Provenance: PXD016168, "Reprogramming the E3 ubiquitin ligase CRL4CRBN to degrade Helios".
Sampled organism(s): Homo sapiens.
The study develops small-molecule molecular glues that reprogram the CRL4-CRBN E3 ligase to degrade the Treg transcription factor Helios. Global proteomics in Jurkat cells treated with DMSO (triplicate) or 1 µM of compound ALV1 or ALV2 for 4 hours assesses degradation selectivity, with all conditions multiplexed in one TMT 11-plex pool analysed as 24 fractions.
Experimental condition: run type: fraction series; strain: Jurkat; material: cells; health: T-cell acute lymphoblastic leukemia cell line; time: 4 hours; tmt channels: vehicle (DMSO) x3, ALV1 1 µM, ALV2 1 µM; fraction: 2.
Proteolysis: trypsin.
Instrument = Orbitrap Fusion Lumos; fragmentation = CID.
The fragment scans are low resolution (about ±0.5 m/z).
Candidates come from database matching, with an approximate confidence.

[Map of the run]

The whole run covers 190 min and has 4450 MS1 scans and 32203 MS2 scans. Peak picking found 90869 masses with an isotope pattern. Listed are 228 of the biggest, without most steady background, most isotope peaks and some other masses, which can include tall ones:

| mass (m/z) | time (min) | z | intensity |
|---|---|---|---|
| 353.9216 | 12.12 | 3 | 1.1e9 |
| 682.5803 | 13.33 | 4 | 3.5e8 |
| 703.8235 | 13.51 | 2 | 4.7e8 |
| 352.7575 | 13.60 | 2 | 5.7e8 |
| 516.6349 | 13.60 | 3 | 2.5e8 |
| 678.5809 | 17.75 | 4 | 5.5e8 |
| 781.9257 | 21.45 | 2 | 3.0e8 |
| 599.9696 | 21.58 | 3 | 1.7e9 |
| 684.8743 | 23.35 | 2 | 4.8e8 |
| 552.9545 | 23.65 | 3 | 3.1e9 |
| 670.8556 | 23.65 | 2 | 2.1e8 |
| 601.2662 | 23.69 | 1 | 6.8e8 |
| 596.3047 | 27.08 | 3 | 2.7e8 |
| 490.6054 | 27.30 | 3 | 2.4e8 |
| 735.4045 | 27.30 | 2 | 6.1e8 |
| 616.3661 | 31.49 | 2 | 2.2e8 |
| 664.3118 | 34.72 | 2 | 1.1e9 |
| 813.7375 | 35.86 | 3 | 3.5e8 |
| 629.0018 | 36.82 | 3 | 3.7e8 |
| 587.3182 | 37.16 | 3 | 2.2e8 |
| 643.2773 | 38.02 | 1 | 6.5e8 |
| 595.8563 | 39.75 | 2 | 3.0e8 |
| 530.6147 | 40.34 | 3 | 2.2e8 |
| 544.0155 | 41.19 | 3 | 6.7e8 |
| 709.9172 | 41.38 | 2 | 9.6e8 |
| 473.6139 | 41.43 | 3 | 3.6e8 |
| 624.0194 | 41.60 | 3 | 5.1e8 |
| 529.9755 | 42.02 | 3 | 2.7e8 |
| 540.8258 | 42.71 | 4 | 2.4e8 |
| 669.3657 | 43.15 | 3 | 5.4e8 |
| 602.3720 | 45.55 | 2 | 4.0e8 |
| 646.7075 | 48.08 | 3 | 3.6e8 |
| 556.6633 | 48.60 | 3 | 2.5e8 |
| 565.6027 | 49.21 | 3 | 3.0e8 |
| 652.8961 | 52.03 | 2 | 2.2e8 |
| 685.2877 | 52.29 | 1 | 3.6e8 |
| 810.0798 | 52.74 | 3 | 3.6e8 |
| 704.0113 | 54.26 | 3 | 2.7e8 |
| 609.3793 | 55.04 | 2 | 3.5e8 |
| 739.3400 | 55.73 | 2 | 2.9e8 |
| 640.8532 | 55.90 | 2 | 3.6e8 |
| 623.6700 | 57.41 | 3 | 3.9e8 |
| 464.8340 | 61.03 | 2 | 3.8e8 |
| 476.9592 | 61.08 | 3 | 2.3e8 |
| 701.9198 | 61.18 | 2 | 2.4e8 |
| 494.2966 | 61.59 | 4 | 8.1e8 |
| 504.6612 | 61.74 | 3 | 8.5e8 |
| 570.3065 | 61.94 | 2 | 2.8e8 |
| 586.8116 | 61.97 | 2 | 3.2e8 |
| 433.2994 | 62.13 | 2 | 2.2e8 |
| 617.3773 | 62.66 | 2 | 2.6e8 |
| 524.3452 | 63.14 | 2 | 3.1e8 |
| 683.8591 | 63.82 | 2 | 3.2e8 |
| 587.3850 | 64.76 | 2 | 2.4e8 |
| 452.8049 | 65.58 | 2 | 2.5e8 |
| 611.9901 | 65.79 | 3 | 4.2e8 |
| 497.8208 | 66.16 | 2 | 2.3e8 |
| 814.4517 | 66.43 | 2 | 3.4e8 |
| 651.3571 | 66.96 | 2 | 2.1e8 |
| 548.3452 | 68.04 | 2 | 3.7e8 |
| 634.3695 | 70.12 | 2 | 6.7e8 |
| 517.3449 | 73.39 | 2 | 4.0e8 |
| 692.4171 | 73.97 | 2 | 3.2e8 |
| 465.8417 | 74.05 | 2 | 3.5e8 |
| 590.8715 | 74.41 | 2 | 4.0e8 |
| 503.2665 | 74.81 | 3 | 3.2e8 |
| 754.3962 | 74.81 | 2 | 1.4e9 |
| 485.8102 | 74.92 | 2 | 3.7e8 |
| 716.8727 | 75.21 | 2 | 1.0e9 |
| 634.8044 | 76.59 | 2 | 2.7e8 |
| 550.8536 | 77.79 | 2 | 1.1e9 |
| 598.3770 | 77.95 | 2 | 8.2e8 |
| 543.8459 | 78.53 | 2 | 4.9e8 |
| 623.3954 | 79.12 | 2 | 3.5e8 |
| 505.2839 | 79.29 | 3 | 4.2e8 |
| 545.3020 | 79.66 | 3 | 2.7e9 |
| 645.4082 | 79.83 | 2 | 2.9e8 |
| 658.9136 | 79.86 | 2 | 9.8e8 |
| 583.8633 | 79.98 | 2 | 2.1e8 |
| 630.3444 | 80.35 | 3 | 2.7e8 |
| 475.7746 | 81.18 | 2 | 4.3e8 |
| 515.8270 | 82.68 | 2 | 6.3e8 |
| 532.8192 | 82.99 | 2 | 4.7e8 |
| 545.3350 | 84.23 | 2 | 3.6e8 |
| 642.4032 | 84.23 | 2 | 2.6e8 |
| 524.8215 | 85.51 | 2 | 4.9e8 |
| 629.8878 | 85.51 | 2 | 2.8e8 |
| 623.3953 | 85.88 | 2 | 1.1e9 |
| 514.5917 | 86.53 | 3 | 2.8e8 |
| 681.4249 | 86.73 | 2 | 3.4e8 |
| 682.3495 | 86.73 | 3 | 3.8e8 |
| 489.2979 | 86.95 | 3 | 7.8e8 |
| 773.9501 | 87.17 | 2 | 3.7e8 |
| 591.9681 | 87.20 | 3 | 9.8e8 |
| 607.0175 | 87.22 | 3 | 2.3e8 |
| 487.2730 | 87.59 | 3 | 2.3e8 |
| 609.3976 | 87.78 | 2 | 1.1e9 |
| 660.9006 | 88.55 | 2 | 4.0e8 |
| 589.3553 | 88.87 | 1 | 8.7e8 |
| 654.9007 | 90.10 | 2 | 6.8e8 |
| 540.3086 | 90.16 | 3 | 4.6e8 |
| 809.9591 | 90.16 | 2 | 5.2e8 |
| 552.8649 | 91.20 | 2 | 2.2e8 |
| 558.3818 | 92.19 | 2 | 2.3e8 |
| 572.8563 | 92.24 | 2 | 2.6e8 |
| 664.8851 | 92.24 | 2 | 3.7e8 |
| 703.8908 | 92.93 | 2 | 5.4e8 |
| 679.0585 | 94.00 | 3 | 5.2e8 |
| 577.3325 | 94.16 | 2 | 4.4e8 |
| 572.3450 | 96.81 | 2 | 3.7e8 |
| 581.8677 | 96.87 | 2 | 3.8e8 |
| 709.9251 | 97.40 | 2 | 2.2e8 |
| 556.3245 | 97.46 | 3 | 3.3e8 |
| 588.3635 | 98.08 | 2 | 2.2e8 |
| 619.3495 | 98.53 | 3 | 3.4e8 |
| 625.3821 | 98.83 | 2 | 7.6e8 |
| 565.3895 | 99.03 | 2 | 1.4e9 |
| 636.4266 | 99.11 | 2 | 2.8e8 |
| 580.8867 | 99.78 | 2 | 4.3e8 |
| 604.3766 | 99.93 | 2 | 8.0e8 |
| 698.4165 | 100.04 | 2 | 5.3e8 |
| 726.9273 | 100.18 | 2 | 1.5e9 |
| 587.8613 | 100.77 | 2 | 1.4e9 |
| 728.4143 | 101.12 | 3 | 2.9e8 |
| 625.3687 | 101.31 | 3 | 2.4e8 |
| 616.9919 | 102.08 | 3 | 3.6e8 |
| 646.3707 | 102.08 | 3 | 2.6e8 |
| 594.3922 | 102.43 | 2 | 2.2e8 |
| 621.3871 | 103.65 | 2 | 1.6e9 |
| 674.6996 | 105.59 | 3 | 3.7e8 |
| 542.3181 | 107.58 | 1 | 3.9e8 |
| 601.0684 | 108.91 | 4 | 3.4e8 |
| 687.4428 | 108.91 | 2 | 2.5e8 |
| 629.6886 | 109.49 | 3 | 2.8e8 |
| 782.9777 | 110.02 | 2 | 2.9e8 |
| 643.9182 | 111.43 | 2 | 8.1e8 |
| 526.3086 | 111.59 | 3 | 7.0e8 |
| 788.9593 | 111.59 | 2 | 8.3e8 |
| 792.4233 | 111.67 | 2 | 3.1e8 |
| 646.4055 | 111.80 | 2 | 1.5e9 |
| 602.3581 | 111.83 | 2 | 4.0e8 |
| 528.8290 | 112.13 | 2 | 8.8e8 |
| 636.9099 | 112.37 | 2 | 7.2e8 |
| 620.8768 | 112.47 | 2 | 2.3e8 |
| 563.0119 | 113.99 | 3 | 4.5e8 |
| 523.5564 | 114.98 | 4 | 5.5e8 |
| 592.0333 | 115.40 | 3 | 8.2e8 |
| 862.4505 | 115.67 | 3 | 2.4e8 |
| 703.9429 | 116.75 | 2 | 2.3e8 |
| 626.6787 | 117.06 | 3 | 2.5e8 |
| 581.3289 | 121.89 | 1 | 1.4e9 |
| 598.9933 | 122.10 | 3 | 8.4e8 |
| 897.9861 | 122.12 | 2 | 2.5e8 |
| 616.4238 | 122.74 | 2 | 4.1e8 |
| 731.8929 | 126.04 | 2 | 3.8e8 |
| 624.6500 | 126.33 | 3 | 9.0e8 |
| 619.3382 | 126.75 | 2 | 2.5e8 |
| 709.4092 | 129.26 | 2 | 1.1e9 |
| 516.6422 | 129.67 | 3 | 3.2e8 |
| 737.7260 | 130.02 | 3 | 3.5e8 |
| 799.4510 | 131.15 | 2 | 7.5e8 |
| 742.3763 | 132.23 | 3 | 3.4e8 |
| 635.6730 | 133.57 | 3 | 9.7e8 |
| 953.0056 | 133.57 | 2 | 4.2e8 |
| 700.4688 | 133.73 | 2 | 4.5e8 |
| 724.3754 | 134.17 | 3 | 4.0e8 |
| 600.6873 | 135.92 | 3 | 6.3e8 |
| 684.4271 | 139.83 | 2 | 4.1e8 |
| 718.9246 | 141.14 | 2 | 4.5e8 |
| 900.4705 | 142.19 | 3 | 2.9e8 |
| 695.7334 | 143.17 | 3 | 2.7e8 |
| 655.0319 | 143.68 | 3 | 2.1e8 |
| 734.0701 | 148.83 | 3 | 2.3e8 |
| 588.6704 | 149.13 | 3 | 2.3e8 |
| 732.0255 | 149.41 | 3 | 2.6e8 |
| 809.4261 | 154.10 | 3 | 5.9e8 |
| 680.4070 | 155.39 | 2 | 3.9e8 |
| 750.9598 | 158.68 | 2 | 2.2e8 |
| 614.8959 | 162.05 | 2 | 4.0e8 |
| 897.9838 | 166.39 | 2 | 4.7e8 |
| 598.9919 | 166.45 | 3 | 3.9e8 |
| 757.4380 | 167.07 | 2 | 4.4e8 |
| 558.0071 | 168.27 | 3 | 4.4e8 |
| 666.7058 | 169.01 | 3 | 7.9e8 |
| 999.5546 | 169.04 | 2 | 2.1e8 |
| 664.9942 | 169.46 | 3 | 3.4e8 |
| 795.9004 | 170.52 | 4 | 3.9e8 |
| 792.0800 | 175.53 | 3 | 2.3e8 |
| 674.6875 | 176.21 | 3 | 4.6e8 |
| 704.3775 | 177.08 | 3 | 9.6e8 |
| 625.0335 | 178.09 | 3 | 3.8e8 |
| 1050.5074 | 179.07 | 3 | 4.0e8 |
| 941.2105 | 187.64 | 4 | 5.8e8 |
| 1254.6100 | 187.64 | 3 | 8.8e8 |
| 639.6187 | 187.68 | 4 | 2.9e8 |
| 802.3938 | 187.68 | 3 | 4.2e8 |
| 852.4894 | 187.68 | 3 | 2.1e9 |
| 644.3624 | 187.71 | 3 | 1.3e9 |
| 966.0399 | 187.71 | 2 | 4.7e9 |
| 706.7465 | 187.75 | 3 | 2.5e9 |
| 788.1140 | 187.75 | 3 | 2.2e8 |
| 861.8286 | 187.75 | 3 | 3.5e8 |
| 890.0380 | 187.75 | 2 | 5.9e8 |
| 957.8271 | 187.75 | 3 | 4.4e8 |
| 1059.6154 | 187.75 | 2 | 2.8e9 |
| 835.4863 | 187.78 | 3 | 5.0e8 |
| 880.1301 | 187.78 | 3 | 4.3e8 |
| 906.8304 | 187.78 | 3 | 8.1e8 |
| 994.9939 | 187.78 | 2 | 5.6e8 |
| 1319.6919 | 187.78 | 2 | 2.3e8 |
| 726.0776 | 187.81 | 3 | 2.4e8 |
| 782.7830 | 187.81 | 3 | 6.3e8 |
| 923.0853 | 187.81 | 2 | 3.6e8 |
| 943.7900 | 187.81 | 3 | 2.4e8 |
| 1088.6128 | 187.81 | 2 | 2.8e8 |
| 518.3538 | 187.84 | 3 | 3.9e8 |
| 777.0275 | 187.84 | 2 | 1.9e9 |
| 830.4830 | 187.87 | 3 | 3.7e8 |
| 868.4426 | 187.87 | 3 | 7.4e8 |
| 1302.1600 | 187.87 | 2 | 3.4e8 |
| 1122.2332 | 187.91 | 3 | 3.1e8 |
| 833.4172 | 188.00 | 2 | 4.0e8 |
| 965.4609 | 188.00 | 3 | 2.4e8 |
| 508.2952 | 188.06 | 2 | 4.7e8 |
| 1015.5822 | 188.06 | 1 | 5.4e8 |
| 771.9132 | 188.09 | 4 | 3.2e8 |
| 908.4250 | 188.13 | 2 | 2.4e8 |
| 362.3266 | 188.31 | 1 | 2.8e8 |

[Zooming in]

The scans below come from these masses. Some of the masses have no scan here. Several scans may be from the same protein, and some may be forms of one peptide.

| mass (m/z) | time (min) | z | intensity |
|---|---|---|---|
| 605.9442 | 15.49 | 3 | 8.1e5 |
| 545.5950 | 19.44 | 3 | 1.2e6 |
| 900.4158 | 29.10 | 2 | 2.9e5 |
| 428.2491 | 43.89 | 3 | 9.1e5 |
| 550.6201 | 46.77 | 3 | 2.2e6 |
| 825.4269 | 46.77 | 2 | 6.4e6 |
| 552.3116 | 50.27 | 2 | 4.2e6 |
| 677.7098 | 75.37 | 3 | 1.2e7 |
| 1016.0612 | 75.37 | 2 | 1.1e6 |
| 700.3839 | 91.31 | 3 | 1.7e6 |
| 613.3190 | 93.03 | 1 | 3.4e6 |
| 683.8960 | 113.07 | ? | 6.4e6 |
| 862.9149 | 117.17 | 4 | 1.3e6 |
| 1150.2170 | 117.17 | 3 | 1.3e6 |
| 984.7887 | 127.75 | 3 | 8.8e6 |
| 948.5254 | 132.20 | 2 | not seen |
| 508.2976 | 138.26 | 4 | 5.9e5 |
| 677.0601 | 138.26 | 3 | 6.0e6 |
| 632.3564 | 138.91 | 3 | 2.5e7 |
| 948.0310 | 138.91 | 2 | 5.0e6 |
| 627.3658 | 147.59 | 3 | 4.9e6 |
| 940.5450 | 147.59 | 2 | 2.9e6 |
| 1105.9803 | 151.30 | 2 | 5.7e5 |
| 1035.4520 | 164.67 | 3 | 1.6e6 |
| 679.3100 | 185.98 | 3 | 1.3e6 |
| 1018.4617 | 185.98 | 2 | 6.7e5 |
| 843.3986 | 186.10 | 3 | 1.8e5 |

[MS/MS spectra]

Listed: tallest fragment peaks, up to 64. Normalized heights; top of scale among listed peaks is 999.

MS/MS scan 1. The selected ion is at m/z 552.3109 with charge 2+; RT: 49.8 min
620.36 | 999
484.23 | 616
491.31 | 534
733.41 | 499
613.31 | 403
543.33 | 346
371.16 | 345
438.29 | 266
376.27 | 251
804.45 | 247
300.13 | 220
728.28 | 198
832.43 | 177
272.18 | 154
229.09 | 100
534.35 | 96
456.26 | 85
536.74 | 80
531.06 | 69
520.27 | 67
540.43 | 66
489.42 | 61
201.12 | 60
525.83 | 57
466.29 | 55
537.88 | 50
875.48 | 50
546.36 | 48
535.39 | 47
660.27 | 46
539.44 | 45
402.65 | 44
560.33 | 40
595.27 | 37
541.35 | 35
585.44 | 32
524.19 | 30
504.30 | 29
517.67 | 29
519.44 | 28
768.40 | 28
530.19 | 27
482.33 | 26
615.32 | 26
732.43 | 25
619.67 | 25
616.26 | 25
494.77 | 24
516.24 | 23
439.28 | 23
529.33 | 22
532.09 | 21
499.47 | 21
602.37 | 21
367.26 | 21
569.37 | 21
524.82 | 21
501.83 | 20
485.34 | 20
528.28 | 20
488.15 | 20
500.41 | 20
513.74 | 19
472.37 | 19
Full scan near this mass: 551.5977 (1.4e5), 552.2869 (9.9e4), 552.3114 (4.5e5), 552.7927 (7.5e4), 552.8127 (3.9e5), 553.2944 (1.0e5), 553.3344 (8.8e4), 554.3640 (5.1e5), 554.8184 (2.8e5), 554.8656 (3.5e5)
Ion assignments: 376.27 y1; 491.31 y2; 620.36 y3; 733.41 y4; 804.45 y5; 875.48 y6; 438.29 y6++; 494.77 y7++; 229.09 b2; 300.13 b3; 371.16 b4; 484.23 b5; 613.31 b6; 728.28 b7; 602.37 y3-H2O; 466.29 b5-H2O; 595.27 b6-H2O; 201.12 a2; 272.18 a3; 456.26 a5; 543.33 precursor-H2O++; 485.34 b5 isotope
Suggested sequence: DLAALEDK(tmt), 99%
Protein: Spectrin alpha chain, non-erythrocytic 1 (SPTAN1, Q13813)

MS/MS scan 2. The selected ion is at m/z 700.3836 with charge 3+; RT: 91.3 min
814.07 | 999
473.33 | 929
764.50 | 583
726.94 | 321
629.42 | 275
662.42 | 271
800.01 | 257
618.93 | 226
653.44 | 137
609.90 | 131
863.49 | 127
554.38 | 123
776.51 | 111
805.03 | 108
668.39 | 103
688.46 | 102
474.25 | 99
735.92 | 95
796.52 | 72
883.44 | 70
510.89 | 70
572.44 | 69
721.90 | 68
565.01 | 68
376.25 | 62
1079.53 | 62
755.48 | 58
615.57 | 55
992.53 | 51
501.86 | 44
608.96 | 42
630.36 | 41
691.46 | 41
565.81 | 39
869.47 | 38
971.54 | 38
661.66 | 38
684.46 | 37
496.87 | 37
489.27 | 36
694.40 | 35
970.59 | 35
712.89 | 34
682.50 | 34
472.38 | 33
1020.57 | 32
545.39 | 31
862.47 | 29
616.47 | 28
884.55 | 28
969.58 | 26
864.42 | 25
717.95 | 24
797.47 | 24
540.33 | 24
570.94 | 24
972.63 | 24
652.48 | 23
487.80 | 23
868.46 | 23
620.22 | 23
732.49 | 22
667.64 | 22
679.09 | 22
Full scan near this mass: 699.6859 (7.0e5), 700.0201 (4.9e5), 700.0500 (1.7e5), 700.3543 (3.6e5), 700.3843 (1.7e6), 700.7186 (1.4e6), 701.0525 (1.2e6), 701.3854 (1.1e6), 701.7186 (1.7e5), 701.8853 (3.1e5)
Ion assignments: 376.25 y1; 473.33 y2; 572.44 y3; 629.42 y4; 776.51 y5; 863.49 y6; 992.53 y7; 496.87 y7++; 1079.53 y8; 540.33 y8++; 608.96 y9++; 652.48 y10++; 489.27 b2; 796.52 b5; 883.44 b6; 1020.57 b7; 510.89 b7++; 618.93 b9++; 662.42 b10++; 735.92 b11++; 764.50 b12++; 814.07 b13++; 862.47 b14++; 609.90 b9-H2O++; 653.44 b10-H2O++; 726.94 b11-H2O++; 805.03 b13-H2O++; 554.38 b8++ or y3-H2O; 474.25 y2 isotope; 630.36 y4 isotope; 797.47 b5 isotope; 864.42 y6 isotope; 884.55 b6 isotope
Suggested sequence: (tmt)-VC(cam)PPLSHSESFGVPK(tmt), 99%
Protein: Diacylglycerol kinase delta (DGKD, Q16760)

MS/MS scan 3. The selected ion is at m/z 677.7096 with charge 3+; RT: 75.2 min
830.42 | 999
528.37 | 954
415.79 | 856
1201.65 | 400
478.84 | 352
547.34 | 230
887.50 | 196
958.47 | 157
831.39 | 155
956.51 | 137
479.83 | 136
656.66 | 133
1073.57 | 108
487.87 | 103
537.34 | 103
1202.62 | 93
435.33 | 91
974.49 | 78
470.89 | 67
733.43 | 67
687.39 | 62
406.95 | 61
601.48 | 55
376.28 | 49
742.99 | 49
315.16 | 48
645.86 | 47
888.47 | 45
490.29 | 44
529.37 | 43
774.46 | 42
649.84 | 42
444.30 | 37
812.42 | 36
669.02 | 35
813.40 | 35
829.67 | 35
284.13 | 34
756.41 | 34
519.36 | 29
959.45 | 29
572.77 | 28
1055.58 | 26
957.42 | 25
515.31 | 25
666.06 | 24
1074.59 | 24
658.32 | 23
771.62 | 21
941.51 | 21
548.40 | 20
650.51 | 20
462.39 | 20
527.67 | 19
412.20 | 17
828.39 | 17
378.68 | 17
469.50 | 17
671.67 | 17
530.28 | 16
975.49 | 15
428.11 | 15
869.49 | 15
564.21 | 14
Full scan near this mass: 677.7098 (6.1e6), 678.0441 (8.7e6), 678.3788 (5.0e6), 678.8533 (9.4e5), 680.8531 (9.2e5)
Ion assignments: 376.28 y1; 490.29 y2; 547.34 y3; 733.43 y5; 830.42 y6; 415.79 y6++; 958.47 y7; 572.77 y9++; 687.39 b4; 774.46 b5; 887.50 b6; 974.49 b7; 487.87 b7++; 1073.57 b8; 537.34 b8++; 1201.65 b9; 601.48 b9++; 649.84 b10++; 742.99 b12++; 658.32 y4-H2O; 812.42 y6-H2O; 941.51 y7-NH3; 756.41 b5-H2O; 956.51 b7-H2O; 478.84 b7-H2O++; 1055.58 b8-H2O; 528.37 b8-H2O++; 548.40 y3 isotope; 831.39 y6 isotope; 888.47 b6 isotope; 957.42 b7-H2O isotope; 959.45 y7 isotope; 975.49 b7 isotope; 1074.59 b8 isotope; 1202.62 b9 isotope
Suggested sequence: (tmt)-NETLSISVQPGEGNK(tmt), 99%
Protein: Structural maintenance of chromosomes protein 6 (SMC6, Q96SB8)

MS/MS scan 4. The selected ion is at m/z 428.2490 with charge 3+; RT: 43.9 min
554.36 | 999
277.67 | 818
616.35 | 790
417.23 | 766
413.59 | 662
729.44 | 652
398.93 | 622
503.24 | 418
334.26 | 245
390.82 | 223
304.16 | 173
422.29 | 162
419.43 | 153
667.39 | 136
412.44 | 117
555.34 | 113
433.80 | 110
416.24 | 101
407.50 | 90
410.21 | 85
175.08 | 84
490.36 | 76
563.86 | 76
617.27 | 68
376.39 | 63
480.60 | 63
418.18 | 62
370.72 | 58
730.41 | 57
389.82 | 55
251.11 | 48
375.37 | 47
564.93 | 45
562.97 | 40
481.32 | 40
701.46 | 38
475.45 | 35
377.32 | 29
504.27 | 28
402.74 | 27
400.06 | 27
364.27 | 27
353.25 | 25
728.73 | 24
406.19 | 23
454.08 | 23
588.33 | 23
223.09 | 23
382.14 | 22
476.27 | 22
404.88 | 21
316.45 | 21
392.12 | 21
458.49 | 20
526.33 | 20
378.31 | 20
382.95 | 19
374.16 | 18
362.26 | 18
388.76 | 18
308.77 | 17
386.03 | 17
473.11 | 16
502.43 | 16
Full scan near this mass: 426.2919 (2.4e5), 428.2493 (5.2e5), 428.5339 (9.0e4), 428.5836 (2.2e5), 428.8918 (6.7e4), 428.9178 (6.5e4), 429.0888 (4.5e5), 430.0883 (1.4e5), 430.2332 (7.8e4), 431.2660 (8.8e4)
Ion assignments: 175.08 y1; 304.16 y2; 417.23 y3; 554.36 y4; 277.67 y4++; 667.39 y5; 334.26 y5++; 390.82 y6++; 503.24 b3; 616.35 b4; 729.44 b5; 433.80 b6++; 422.29 precursor-H2O+++; 418.18 y3 isotope; 504.27 b3 isotope; 555.34 y4 isotope; 617.27 b4 isotope; 730.41 b5 isotope
Suggested sequence: (tmt)-GSELLHLER, 99%
Protein: Diacylglycerol kinase delta (DGKD, Q16760)

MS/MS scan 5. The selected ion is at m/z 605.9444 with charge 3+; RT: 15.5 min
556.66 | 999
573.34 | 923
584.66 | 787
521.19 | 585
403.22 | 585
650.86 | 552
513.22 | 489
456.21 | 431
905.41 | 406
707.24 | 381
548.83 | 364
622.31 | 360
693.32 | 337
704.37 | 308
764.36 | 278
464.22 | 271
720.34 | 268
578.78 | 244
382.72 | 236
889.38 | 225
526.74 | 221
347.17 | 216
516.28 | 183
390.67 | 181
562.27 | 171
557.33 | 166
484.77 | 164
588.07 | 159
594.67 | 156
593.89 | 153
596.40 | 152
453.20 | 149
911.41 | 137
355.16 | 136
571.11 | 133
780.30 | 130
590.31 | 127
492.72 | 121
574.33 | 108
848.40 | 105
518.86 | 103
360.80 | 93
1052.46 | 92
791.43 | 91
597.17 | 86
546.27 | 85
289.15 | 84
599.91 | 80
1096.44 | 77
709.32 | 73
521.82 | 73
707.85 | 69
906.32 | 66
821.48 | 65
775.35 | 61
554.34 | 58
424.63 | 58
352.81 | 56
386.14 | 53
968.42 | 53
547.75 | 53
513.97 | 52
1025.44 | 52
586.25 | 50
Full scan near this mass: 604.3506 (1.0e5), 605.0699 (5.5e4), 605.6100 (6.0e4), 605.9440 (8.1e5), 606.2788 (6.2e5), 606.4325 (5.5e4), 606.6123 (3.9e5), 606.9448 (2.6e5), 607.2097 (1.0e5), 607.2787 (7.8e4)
Ion assignments: 289.15 y2; 403.22 y3; 516.28 y4; 573.34 y5; 704.37 y6; 352.81 y6++; 775.35 y7; 889.38 y9; 1052.46 y10; 526.74 y10++; 720.34 y14++; 693.32 b4; 492.72 b7++; 521.19 b8++; 556.66 b9++; 622.31 b10++; 650.86 b11++; 707.24 b12++; 821.48 b14++; 386.14 y3-NH3; 547.75 b9-H2O++; 562.27 b3 or y11++; 764.36 b5 or b13++; 599.91 precursor-H2O+++; 574.33 y5 isotope
Suggested sequence: (tmt)-M(ox)GQMAM(diox)GGAMGINNR, 40%; alternatively (tmt)-MGQM(ox)AM(diox)GGAMGINNR, 35%; alternatively (tmt)-MGQMAM(diox)GGAM(ox)GINNR, 15%
Protein: Non-POU domain-containing octamer-binding protein (NONO, Q15233)

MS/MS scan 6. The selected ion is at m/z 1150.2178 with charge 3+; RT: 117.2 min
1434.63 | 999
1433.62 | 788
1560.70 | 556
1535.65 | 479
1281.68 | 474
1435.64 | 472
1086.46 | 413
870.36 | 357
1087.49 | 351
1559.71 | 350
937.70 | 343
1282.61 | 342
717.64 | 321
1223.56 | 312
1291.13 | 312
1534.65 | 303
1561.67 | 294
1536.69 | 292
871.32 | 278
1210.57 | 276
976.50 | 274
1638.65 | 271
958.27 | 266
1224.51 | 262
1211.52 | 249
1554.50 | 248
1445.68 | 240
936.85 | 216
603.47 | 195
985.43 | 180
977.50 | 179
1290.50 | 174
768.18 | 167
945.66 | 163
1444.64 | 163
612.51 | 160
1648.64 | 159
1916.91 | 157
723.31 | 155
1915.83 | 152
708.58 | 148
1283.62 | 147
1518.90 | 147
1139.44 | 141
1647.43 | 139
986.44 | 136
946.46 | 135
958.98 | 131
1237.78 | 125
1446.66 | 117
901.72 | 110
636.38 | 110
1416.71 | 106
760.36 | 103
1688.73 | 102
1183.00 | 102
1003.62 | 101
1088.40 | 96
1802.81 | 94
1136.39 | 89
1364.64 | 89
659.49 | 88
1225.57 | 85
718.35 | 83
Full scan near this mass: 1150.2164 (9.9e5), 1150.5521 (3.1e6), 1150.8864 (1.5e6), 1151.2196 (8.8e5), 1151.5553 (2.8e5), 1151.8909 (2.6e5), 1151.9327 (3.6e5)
Ion assignments: 636.38 y6; 723.31 y7; 870.36 y8; 985.43 y9; 1086.46 y10; 1223.56 y11; 612.51 y11++; 1433.62 y13; 1534.65 y14; 945.66 y17++; 659.49 b5; 760.36 b6; 976.50 b8; 1139.44 b9; 1210.57 b10; 1281.68 b11; 1444.64 b12; 1559.71 b13; 901.72 b15++; 958.27 b16++; 1290.50 b22++; 1416.71 a12; 977.50 b8 isotope; 986.44 y9 isotope; 1087.49 y10 isotope; 1211.52 b10 isotope; 1224.51 y11 isotope; 1282.61 b11 isotope
Suggested sequence: (tmt)-LASTGTSEYAAYDQNITPLHTDFSGSSTER, 99%
Protein: Integrator complex subunit 14 (INTS14, Q96SY0)

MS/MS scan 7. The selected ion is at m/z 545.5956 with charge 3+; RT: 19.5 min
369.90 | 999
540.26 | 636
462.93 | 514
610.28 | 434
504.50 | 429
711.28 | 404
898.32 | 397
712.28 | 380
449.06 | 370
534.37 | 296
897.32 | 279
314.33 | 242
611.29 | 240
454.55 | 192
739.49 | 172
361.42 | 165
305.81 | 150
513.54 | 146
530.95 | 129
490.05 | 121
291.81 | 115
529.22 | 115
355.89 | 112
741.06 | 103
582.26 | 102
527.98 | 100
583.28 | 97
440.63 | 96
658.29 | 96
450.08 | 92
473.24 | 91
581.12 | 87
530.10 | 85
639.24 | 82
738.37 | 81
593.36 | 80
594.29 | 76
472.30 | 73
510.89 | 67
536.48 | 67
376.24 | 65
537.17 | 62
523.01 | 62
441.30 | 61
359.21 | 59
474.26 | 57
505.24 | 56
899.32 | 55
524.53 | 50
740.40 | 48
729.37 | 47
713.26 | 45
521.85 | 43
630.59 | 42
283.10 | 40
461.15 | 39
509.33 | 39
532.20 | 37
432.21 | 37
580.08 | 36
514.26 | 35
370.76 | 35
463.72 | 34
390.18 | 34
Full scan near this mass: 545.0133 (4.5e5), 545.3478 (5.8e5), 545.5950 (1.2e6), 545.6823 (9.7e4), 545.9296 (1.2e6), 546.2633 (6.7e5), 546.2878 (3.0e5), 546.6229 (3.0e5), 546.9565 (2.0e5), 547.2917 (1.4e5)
Ion assignments: 449.06 y3; 711.28 y5; 897.32 y6; 513.54 y7++; 639.24 y9++; 359.21 b1; 473.24 b2; 610.28 b3; 305.81 b3++; 738.37 b4; 369.90 b4++; 462.93 b5++; 582.26 a3 or y8++; 450.08 y3 isotope
Suggested sequence: (tmt)-ENHQWYVC(cam)NR, 99%
Protein: Protein-L-histidine N-pros-methyltransferase (METTL9, Q9H1A3)

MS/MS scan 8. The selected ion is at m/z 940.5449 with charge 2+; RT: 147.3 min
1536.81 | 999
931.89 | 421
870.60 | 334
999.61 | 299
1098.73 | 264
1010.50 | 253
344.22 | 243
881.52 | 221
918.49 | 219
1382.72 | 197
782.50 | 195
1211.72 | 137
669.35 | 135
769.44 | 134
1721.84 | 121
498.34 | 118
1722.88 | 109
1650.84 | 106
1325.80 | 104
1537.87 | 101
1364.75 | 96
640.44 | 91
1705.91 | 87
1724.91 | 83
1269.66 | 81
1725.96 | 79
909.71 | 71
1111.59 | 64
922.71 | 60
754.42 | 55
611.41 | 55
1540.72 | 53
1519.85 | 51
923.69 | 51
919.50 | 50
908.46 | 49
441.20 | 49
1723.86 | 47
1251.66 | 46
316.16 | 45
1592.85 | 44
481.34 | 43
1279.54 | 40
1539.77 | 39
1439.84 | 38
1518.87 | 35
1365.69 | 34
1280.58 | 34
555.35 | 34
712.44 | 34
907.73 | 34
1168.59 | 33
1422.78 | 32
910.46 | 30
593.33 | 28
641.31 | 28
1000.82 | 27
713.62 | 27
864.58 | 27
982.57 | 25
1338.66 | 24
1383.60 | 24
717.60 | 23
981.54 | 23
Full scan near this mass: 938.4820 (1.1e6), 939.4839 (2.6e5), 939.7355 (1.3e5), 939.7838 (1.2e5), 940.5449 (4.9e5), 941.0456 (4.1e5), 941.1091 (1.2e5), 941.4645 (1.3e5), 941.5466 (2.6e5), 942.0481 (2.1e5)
Ion assignments: 498.34 y4; 611.41 y5; 712.44 y6; 769.44 y7; 870.60 y8; 999.61 y9; 1098.73 y10; 1211.72 y11; 1325.80 y12; 1439.84 y13; 1536.81 y14; 344.22 b1; 441.20 b2; 555.35 b3; 669.35 b4; 782.50 b5; 881.52 b6; 1010.50 b7; 1111.59 b8; 1168.59 b9; 1269.66 b10; 1382.72 b11; 1592.85 b13; 1705.91 b14; 481.34 y4-NH3; 593.33 y5-H2O; 981.54 y9-H2O; 1422.78 y13-NH3; 1518.87 y14-H2O; 1519.85 y14-NH3; 864.58 b6-NH3; 1251.66 b10-H2O; 1364.75 b11-H2O; 316.16 a1; 754.42 a5; 931.89 precursor-H2O++; 1383.60 b11 isotope; 1537.87 y14 isotope
Suggested sequence: (tmt)-NPNNLVETGTLPILR, 99%
Protein: E3 ubiquitin-protein ligase RNF6 (RNF6, Q9Y252)

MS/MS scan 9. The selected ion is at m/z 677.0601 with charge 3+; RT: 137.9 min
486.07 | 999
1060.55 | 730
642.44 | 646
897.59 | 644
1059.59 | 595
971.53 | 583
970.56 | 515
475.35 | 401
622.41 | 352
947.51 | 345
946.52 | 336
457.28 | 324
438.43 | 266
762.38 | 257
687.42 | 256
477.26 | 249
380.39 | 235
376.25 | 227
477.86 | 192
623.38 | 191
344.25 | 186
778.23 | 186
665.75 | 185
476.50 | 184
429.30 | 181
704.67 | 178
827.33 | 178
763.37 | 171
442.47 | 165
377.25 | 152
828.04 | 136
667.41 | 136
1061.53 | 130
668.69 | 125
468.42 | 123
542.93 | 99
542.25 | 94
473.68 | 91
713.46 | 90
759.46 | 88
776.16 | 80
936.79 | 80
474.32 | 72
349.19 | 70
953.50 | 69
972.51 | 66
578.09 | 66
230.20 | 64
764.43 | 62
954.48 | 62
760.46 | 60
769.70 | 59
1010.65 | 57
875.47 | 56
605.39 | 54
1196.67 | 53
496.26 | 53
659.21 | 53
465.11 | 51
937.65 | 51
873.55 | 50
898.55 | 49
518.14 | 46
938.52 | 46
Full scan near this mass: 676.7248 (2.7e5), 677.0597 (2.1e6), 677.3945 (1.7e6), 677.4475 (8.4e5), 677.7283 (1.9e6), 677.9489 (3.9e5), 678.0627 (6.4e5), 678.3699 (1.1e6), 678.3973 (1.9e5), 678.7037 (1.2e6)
Ion assignments: 376.25 y1; 475.35 y2; 622.41 y3; 759.46 y4; 380.39 y4++; 873.55 y5; 970.56 y6; 486.07 y6++; 542.25 y7++; 578.09 y8++; 474.32 b2; 762.38 b5; 875.47 b6; 438.43 b6++; 946.52 b7; 473.68 b7++; 1059.59 b8; 704.67 b11++; 457.28 y2-H2O; 605.39 y3-NH3; 953.50 y6-NH3; 349.19 a1; 778.23 b12++ or y12++; 827.33 b13++ or y13++; 623.38 y3 isotope
Suggested sequence: (tmt)-FPSSNLAIPNHFVK(tmt), 99%
Protein: DNA polymerase epsilon subunit 2 (POLE2, P56282)

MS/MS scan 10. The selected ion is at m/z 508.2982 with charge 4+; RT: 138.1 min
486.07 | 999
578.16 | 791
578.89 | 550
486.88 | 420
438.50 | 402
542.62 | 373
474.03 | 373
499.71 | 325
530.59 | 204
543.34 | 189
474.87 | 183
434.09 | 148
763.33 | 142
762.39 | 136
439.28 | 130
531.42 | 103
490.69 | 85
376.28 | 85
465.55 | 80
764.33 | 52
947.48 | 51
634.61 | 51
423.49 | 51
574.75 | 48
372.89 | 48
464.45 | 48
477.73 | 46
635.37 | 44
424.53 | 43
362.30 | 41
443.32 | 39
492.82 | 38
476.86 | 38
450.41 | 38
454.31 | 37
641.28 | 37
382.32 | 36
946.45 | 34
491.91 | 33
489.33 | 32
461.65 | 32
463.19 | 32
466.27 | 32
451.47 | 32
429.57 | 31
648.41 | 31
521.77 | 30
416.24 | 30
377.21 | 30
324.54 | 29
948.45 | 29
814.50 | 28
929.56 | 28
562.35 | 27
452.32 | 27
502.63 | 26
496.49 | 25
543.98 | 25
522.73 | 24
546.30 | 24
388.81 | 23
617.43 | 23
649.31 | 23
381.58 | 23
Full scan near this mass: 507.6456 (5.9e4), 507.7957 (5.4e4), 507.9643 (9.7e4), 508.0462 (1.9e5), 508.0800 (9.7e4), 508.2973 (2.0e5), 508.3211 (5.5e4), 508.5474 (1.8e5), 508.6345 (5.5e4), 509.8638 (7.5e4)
Ion assignments: 376.28 y1; 486.07 y6++; 542.62 y7++; 578.16 y8++; 762.39 b5; 946.45 b7; 530.59 b8++; 578.89 b9++; 543.34 b3-H2O; 474.03 b7++ or b2
Suggested sequence: (tmt)-FPSSNLAIPNHFVK(tmt) with an M+1 precursor, 99%
Protein: DNA polymerase epsilon subunit 2 (POLE2, P56282)

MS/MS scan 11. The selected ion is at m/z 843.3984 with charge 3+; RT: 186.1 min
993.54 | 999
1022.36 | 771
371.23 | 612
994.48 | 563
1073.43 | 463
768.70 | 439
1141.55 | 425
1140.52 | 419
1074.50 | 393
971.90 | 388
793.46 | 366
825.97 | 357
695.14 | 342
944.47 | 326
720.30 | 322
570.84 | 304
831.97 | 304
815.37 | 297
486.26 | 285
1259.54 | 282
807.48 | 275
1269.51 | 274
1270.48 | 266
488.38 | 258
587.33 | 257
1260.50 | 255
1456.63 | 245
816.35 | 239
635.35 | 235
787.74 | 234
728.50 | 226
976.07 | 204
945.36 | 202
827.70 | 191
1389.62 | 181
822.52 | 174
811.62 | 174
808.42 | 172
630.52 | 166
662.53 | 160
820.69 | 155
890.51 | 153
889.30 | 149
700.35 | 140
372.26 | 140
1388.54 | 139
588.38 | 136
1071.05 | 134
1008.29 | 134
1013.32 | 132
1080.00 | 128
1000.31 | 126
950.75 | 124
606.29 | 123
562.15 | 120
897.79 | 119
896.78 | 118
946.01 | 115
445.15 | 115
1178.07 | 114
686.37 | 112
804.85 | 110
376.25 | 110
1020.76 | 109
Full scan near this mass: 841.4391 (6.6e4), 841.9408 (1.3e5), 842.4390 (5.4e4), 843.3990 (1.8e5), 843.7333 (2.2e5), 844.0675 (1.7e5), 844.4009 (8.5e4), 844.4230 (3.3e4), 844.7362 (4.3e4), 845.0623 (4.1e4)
Ion assignments: 371.23 y3; 486.26 y4; 587.33 y5; 700.35 y6; 815.37 y7; 944.47 y8; 1073.43 y9; 1259.54 y11; 630.52 y11++; 1388.54 y12; 695.14 y12++; 768.70 y13++; 1071.05 y18++; 606.29 b4; 720.30 b5; 807.48 b6; 993.54 b7; 1140.52 b8; 570.84 b8++; 1269.51 b9; 728.50 b11++; 971.90 b15++; 1022.36 b16++; 372.26 y3 isotope; 808.42 b6 isotope; 945.36 y8 isotope; 994.48 b7 isotope; 1074.50 y9 isotope; 1260.50 y11 isotope; 1270.48 b9 isotope
Suggested sequence: (tmt)-ASAFNSWFEN(deam)AEEDLTDPVR, 90%
Protein: Spectrin alpha chain, non-erythrocytic 1 (SPTAN1, Q13813)

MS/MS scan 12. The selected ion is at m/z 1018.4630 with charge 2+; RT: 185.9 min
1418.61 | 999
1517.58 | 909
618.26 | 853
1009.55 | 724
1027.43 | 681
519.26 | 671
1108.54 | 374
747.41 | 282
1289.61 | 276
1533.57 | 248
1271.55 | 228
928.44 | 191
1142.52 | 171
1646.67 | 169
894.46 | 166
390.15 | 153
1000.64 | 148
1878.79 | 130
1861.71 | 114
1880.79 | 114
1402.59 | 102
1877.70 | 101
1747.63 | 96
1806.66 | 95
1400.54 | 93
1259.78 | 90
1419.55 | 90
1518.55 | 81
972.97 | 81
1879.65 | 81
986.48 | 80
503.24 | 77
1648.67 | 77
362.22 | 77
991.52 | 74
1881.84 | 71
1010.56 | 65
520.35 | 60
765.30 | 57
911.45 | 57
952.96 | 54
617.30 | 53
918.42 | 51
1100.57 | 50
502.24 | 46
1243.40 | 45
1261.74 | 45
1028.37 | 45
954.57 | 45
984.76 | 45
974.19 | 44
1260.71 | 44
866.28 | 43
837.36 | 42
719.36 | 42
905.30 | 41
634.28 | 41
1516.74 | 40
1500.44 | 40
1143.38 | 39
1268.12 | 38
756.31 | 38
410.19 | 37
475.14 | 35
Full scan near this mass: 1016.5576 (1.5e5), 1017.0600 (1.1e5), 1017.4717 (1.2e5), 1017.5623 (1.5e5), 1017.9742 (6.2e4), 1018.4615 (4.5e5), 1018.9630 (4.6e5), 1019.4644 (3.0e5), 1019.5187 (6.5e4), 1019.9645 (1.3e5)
Ion assignments: 519.26 y4; 634.28 y5; 765.30 y6; 928.44 y7; 1027.43 y8; 1142.52 y9; 1289.61 y10; 1418.61 y11; 1533.57 y12; 1646.67 y13; 390.15 b1; 503.24 b2; 618.26 b3; 747.41 b4; 894.46 b5; 1108.54 b7; 1271.55 b8; 1402.59 b9; 1517.58 b10; 1648.67 b11; 1747.63 b12; 1861.71 b13; 502.24 y4-NH3; 617.30 y5-NH3; 911.45 y7-NH3; 1400.54 y11-H2O; 991.52 b6-H2O; 362.22 a1; 475.14 a2; 719.36 a4; 866.28 a5; 1009.55 precursor-H2O++; 520.35 y4 isotope; 1028.37 y8 isotope; 1143.38 y9 isotope; 1419.55 y11 isotope; 1518.55 b10 isotope
Suggested sequence: (tmt)-C(cam)LDEFDVYMDMVNR, 99%
Protein: Structural maintenance of chromosomes protein 6 (SMC6, Q96SB8)

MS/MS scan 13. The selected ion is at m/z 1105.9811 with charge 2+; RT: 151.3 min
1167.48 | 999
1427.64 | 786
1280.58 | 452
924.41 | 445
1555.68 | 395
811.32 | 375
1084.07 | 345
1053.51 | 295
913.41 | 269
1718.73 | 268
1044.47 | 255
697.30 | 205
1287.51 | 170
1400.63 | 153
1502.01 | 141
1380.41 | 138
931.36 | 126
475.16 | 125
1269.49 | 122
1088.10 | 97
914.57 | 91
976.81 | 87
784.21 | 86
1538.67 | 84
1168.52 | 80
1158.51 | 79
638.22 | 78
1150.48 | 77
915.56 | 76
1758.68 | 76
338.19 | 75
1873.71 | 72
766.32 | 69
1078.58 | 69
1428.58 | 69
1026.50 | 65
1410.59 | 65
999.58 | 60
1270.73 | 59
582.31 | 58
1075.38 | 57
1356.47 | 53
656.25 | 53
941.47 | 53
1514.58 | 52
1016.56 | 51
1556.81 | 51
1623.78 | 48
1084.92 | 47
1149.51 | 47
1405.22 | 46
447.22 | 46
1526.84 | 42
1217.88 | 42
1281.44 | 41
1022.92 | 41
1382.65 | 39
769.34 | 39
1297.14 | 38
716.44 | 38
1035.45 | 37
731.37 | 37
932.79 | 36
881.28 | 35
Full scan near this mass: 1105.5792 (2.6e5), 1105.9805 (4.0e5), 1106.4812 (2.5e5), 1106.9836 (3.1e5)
Ion assignments: 338.19 y2; 582.31 y4; 697.30 y5; 811.32 y6; 924.41 y7; 1053.51 y8; 1167.48 y9; 1280.58 y10; 1427.64 y11; 1555.68 y12; 1718.73 y13; 941.47 y14++; 976.81 y15++; 656.25 b5; 784.21 b6; 931.36 b7; 1044.47 b8; 1158.51 b9; 1287.51 b10; 1400.63 b11; 1514.58 b12; 1758.68 b14; 1873.71 b15; 1035.45 y8-H2O; 1149.51 y9-H2O; 1150.48 y9-NH3; 1410.59 y11-NH3; 1538.67 y12-NH3; 769.34 y12-H2O++; 475.16 b4-H2O; 638.22 b5-H2O; 766.32 b6-H2O; 913.41 b7-H2O; 1026.50 b8-H2O; 1269.49 b10-H2O; 1382.65 b11-H2O; 1016.56 a8; 914.57 b7-H2O isotope; 1168.52 y9 isotope; 1281.44 y10 isotope; 1428.58 y11 isotope; 1556.81 y12 isotope
Suggested sequence: EEAYYQFINELNDEDYR, 99%
Protein: E3 ubiquitin-protein ligase RNF6 (RNF6, Q9Y252)

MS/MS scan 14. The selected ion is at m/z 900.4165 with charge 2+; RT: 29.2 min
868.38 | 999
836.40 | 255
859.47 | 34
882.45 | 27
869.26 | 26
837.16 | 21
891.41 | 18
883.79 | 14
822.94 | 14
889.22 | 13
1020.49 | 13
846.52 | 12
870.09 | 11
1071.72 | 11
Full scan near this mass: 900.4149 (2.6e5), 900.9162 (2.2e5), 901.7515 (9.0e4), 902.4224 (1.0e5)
Ion assignments: none
Suggested sequence: (tmt)-M(ox)GQM(ox)AMGGAMGINNR, 40%; alternatively (tmt)-M(ox)GQMAM(ox)GGAMGINNR, 5%; alternatively (tmt)-MGQM(ox)AM(ox)GGAMGINNR, 5%
Protein: Non-POU domain-containing octamer-binding protein (NONO, Q15233), if the peptide is right

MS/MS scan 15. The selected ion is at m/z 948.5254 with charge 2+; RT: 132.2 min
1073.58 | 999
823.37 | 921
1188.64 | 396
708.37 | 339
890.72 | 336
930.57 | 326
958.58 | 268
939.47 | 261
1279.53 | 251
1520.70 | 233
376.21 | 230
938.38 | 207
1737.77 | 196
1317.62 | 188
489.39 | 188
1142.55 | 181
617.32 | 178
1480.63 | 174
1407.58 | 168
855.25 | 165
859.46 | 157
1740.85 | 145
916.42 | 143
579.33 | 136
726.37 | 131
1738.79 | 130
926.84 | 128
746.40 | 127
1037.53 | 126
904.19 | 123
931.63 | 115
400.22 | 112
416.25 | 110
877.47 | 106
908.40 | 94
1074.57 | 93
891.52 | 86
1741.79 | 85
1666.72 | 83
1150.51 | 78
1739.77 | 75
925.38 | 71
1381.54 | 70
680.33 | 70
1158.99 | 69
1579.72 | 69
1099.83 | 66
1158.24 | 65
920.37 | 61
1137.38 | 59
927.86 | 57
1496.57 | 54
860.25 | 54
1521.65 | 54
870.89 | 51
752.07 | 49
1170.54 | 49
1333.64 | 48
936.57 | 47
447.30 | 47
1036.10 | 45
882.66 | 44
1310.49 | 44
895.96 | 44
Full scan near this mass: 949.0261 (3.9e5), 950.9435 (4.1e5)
Ion assignments: 376.21 y1; 489.39 y2; 617.32 y3; 746.40 y4; 859.46 y5; 958.58 y6; 1073.58 y7; 1188.64 y8; 1317.62 y9; 1480.63 y10; 1579.72 y11; 416.25 b2; 579.33 b3; 708.37 b4; 823.37 b5; 938.38 b6; 1037.53 b7; 1150.51 b8; 1279.53 b9; 1407.58 b10; 1520.70 b11; 1170.54 y8-H2O; 920.37 b6-H2O; 680.33 a4; 939.47 precursor-H2O++; 1074.57 y7 isotope; 1521.65 b11 isotope
Suggested sequence: (tmt)-SVYEN(deam)DVLEQLK(tmt), 99%
Protein: Regulation of nuclear pre-mRNA domain-containing protein 1A (RPRD1A, Q96P16)

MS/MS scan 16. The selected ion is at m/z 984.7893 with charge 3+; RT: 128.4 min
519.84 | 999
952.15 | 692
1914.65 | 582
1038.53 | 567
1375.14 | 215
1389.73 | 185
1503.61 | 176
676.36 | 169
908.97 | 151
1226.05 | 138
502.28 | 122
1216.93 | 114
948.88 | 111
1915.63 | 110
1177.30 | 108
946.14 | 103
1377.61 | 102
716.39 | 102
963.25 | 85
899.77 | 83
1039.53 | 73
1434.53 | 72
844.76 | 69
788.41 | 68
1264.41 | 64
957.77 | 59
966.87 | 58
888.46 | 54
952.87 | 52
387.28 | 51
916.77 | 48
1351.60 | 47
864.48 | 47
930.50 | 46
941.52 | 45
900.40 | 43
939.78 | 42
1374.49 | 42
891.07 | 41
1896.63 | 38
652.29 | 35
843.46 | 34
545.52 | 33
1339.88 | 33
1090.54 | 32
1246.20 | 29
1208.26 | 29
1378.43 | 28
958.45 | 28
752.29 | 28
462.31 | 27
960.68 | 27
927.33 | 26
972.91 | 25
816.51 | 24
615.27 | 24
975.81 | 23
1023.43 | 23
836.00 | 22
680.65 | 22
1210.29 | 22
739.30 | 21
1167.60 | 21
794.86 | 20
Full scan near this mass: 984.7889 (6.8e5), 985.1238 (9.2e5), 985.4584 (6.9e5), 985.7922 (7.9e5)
Ion assignments: none
Suggested sequence: not identified

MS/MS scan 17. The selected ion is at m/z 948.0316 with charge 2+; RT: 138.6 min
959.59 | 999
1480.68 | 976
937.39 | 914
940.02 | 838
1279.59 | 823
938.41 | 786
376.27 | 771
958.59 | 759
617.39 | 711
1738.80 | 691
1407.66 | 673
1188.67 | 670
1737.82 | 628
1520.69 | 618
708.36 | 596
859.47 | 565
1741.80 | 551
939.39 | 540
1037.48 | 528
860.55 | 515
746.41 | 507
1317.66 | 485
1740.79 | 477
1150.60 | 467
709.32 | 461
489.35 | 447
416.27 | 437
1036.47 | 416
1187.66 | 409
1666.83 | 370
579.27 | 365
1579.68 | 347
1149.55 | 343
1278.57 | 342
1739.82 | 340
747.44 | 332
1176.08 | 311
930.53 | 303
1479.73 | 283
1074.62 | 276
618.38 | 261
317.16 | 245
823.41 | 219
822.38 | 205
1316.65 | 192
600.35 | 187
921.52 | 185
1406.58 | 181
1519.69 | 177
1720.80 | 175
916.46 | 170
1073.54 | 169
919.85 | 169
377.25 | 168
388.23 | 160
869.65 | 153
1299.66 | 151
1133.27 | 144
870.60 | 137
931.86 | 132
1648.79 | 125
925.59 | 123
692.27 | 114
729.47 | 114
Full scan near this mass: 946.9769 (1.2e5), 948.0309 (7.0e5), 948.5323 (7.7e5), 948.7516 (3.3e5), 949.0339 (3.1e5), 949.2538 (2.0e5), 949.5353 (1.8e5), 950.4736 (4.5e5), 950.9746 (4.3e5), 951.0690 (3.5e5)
Compared with scan 15, this peptide measures about 0.99 Da lighter. The peaks in common include that scan's b4, y1, y2, y3, y4, y5, y6 and y7.
Ion assignments: 376.27 y1; 489.35 y2; 617.39 y3; 746.41 y4; 859.47 y5; 958.59 y6; 1073.54 y7; 1187.66 y8; 1316.65 y9; 1479.73 y10; 317.16 b1; 416.27 b2; 579.27 b3; 708.36 b4; 822.38 b5; 937.39 b6; 1036.47 b7; 1149.55 b8; 1278.57 b9; 1406.58 b10; 1519.69 b11; 600.35 y3-NH3; 729.47 y4-NH3; 1299.66 y9-NH3; 388.23 a2; 377.25 y1 isotope; 618.38 y3 isotope
Suggested sequence: (tmt)-SVYENDVLEQLK(tmt), 99%
Protein: Regulation of nuclear pre-mRNA domain-containing protein 1A (RPRD1A, Q96P16)

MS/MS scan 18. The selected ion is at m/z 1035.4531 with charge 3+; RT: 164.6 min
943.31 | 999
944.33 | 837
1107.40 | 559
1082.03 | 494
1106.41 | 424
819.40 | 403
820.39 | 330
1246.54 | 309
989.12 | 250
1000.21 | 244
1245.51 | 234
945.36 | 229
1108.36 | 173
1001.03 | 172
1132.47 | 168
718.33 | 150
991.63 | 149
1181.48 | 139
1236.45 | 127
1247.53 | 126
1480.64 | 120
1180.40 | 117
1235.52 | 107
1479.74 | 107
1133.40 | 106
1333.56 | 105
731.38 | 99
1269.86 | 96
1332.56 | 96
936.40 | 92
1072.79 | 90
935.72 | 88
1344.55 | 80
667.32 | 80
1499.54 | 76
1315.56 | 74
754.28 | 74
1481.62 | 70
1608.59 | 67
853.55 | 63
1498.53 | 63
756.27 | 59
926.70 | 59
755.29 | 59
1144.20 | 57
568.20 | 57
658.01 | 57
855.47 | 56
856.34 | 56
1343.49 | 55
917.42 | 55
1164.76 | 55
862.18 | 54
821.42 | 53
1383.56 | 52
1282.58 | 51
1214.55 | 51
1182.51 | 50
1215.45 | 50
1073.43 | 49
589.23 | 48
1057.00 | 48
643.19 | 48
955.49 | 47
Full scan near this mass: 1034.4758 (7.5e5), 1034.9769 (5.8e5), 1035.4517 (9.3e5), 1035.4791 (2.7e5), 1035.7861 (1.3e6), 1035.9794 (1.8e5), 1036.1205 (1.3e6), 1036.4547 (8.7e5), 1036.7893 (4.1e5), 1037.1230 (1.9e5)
Ion assignments: 568.20 y4; 943.31 y7; 1106.41 y8; 1235.52 y9; 589.23 b3; 718.33 b4; 819.40 b5; 1132.47 b8; 1245.51 b9; 1332.56 b10; 1479.74 b11; 935.72 b14++; 1000.21 b15++; 1608.59 y12-NH3; 731.38 y5 or b11-H2O++; 1133.40 b8 isotope
Suggested sequence: (tmt)-ETEETPSELSFQDFEYPDYDDYR, 99%
Protein: NEDD4-binding protein 2 (N4BP2, Q86UW6)

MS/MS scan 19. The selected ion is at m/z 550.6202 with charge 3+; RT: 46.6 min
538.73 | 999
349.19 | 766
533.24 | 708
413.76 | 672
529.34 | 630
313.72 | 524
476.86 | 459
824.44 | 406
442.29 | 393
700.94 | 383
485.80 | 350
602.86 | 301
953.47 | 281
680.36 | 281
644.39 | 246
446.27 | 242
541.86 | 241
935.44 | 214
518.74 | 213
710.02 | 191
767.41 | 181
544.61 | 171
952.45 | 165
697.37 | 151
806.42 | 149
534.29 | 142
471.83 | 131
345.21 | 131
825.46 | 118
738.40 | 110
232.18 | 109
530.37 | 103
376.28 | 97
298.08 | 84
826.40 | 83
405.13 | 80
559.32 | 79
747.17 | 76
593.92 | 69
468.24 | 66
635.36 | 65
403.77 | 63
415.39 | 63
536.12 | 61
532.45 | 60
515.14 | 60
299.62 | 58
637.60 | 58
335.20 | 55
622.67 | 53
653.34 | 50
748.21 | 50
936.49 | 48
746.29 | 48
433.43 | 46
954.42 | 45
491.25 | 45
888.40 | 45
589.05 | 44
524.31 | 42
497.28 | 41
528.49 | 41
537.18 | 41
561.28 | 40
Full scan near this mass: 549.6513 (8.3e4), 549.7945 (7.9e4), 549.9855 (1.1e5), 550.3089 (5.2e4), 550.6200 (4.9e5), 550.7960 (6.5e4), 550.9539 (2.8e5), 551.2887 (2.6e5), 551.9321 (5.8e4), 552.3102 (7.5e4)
Ion assignments: 232.18 y2; 345.21 y3; 446.27 y4; 533.24 y5; 680.36 y6; 767.41 y7; 824.44 y8; 953.47 y9; 561.28 y11++; 415.39 b2; 529.34 b3; 313.72 b4++; 697.37 b5; 349.19 b5++; 413.76 b6++; 442.29 b7++; 485.80 b8++; 559.32 b9++; 602.86 b10++; 653.34 b11++; 710.02 b12++; 738.40 b13++; 806.42 y8-H2O; 935.44 y9-H2O; 468.24 y9-H2O++; 952.45 b8-H2O; 476.86 b8-H2O++; 593.92 b10-H2O++; 644.39 b11-H2O++; 700.94 b12-H2O++; 544.61 precursor-H2O+++; 530.37 b3 isotope; 534.29 y5 isotope; 825.46 y8 isotope; 954.42 y9 isotope
Suggested sequence: (tmt)-GQNPAEGSFSTLGR, 99%
Protein: E3 ubiquitin-protein ligase RNF6 (RNF6, Q9Y252)

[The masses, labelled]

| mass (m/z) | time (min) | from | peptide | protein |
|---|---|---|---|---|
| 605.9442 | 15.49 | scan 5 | (tmt)-M(ox)GQMAM(diox)GGAMGINNR (site uncertain) | NONO |
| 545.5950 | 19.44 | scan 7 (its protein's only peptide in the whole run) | (tmt)-ENHQWYVC(cam)NR | METTL9 (rests on one peptide) |
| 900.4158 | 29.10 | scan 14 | (tmt)-M(ox)GQM(ox)AMGGAMGINNR (only a guess) | NONO, if the peptide is right |
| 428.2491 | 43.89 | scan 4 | (tmt)-GSELLHLER | DGKD |
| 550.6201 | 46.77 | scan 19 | (tmt)-GQNPAEGSFSTLGR | RNF6 |
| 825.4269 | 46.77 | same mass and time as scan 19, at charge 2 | (tmt)-GQNPAEGSFSTLGR | RNF6 |
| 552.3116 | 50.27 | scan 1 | DLAALEDK(tmt) | SPTAN1 |
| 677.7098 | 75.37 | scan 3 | (tmt)-NETLSISVQPGEGNK(tmt) | SMC6 |
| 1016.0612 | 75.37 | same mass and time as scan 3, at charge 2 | (tmt)-NETLSISVQPGEGNK(tmt) | SMC6 |
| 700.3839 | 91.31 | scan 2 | (tmt)-VC(cam)PPLSHSESFGVPK(tmt) | DGKD |
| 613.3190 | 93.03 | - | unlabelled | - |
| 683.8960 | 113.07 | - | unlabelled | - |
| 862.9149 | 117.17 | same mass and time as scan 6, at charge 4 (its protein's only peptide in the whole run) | (tmt)-LASTGTSEYAAYDQNITPLHTDFSGSSTER | INTS14 (rests on one peptide) |
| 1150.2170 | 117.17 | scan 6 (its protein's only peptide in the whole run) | (tmt)-LASTGTSEYAAYDQNITPLHTDFSGSSTER | INTS14 (rests on one peptide) |
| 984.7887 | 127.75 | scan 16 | unlabelled | - |
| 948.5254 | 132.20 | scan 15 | (tmt)-SVYEN(deam)DVLEQLK(tmt) | RPRD1A |
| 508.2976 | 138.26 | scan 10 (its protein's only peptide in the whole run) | (tmt)-FPSSNLAIPNHFVK(tmt) with an M+1 precursor | POLE2 (rests on one peptide) |
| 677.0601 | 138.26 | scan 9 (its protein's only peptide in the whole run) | (tmt)-FPSSNLAIPNHFVK(tmt) | POLE2 (rests on one peptide) |
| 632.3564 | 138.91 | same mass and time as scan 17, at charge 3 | (tmt)-SVYENDVLEQLK(tmt) | RPRD1A |
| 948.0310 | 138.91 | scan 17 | (tmt)-SVYENDVLEQLK(tmt) | RPRD1A |
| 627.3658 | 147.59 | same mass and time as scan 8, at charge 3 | (tmt)-NPNNLVETGTLPILR | RNF6 |
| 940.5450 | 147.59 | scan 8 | (tmt)-NPNNLVETGTLPILR | RNF6 |
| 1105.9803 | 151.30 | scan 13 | EEAYYQFINELNDEDYR | RNF6 |
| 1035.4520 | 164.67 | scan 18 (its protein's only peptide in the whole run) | (tmt)-ETEETPSELSFQDFEYPDYDDYR | N4BP2 (rests on one peptide) |
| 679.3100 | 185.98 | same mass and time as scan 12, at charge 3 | (tmt)-C(cam)LDEFDVYMDMVNR | SMC6 |
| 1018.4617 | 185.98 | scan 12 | (tmt)-C(cam)LDEFDVYMDMVNR | SMC6 |
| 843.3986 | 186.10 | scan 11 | (tmt)-ASAFNSWFEN(deam)AEEDLTDPVR | SPTAN1 |

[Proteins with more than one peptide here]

- Scans 1 and 11: 2 peptides of Spectrin alpha chain, non-erythrocytic 1 (SPTAN1, Q13813). These scans cover residues 303-310 and 2100-2119 of its 2472 residues.
- Scans 2 and 4: 2 peptides of Diacylglycerol kinase delta (DGKD, Q16760). These scans cover residues 659-673 and 1173-1181 of its 1214 residues.
- Scans 3 and 12: 2 peptides of Structural maintenance of chromosomes protein 6 (SMC6, Q96SB8). These scans cover residues 964-978 and 1013-1026 of its 1091 residues.
- Scans 8, 13 and 19: 3 peptides of E3 ubiquitin-protein ligase RNF6 (RNF6, Q9Y252). These scans cover residues 37-53, 221-234 and 573-587 of its 685 residues.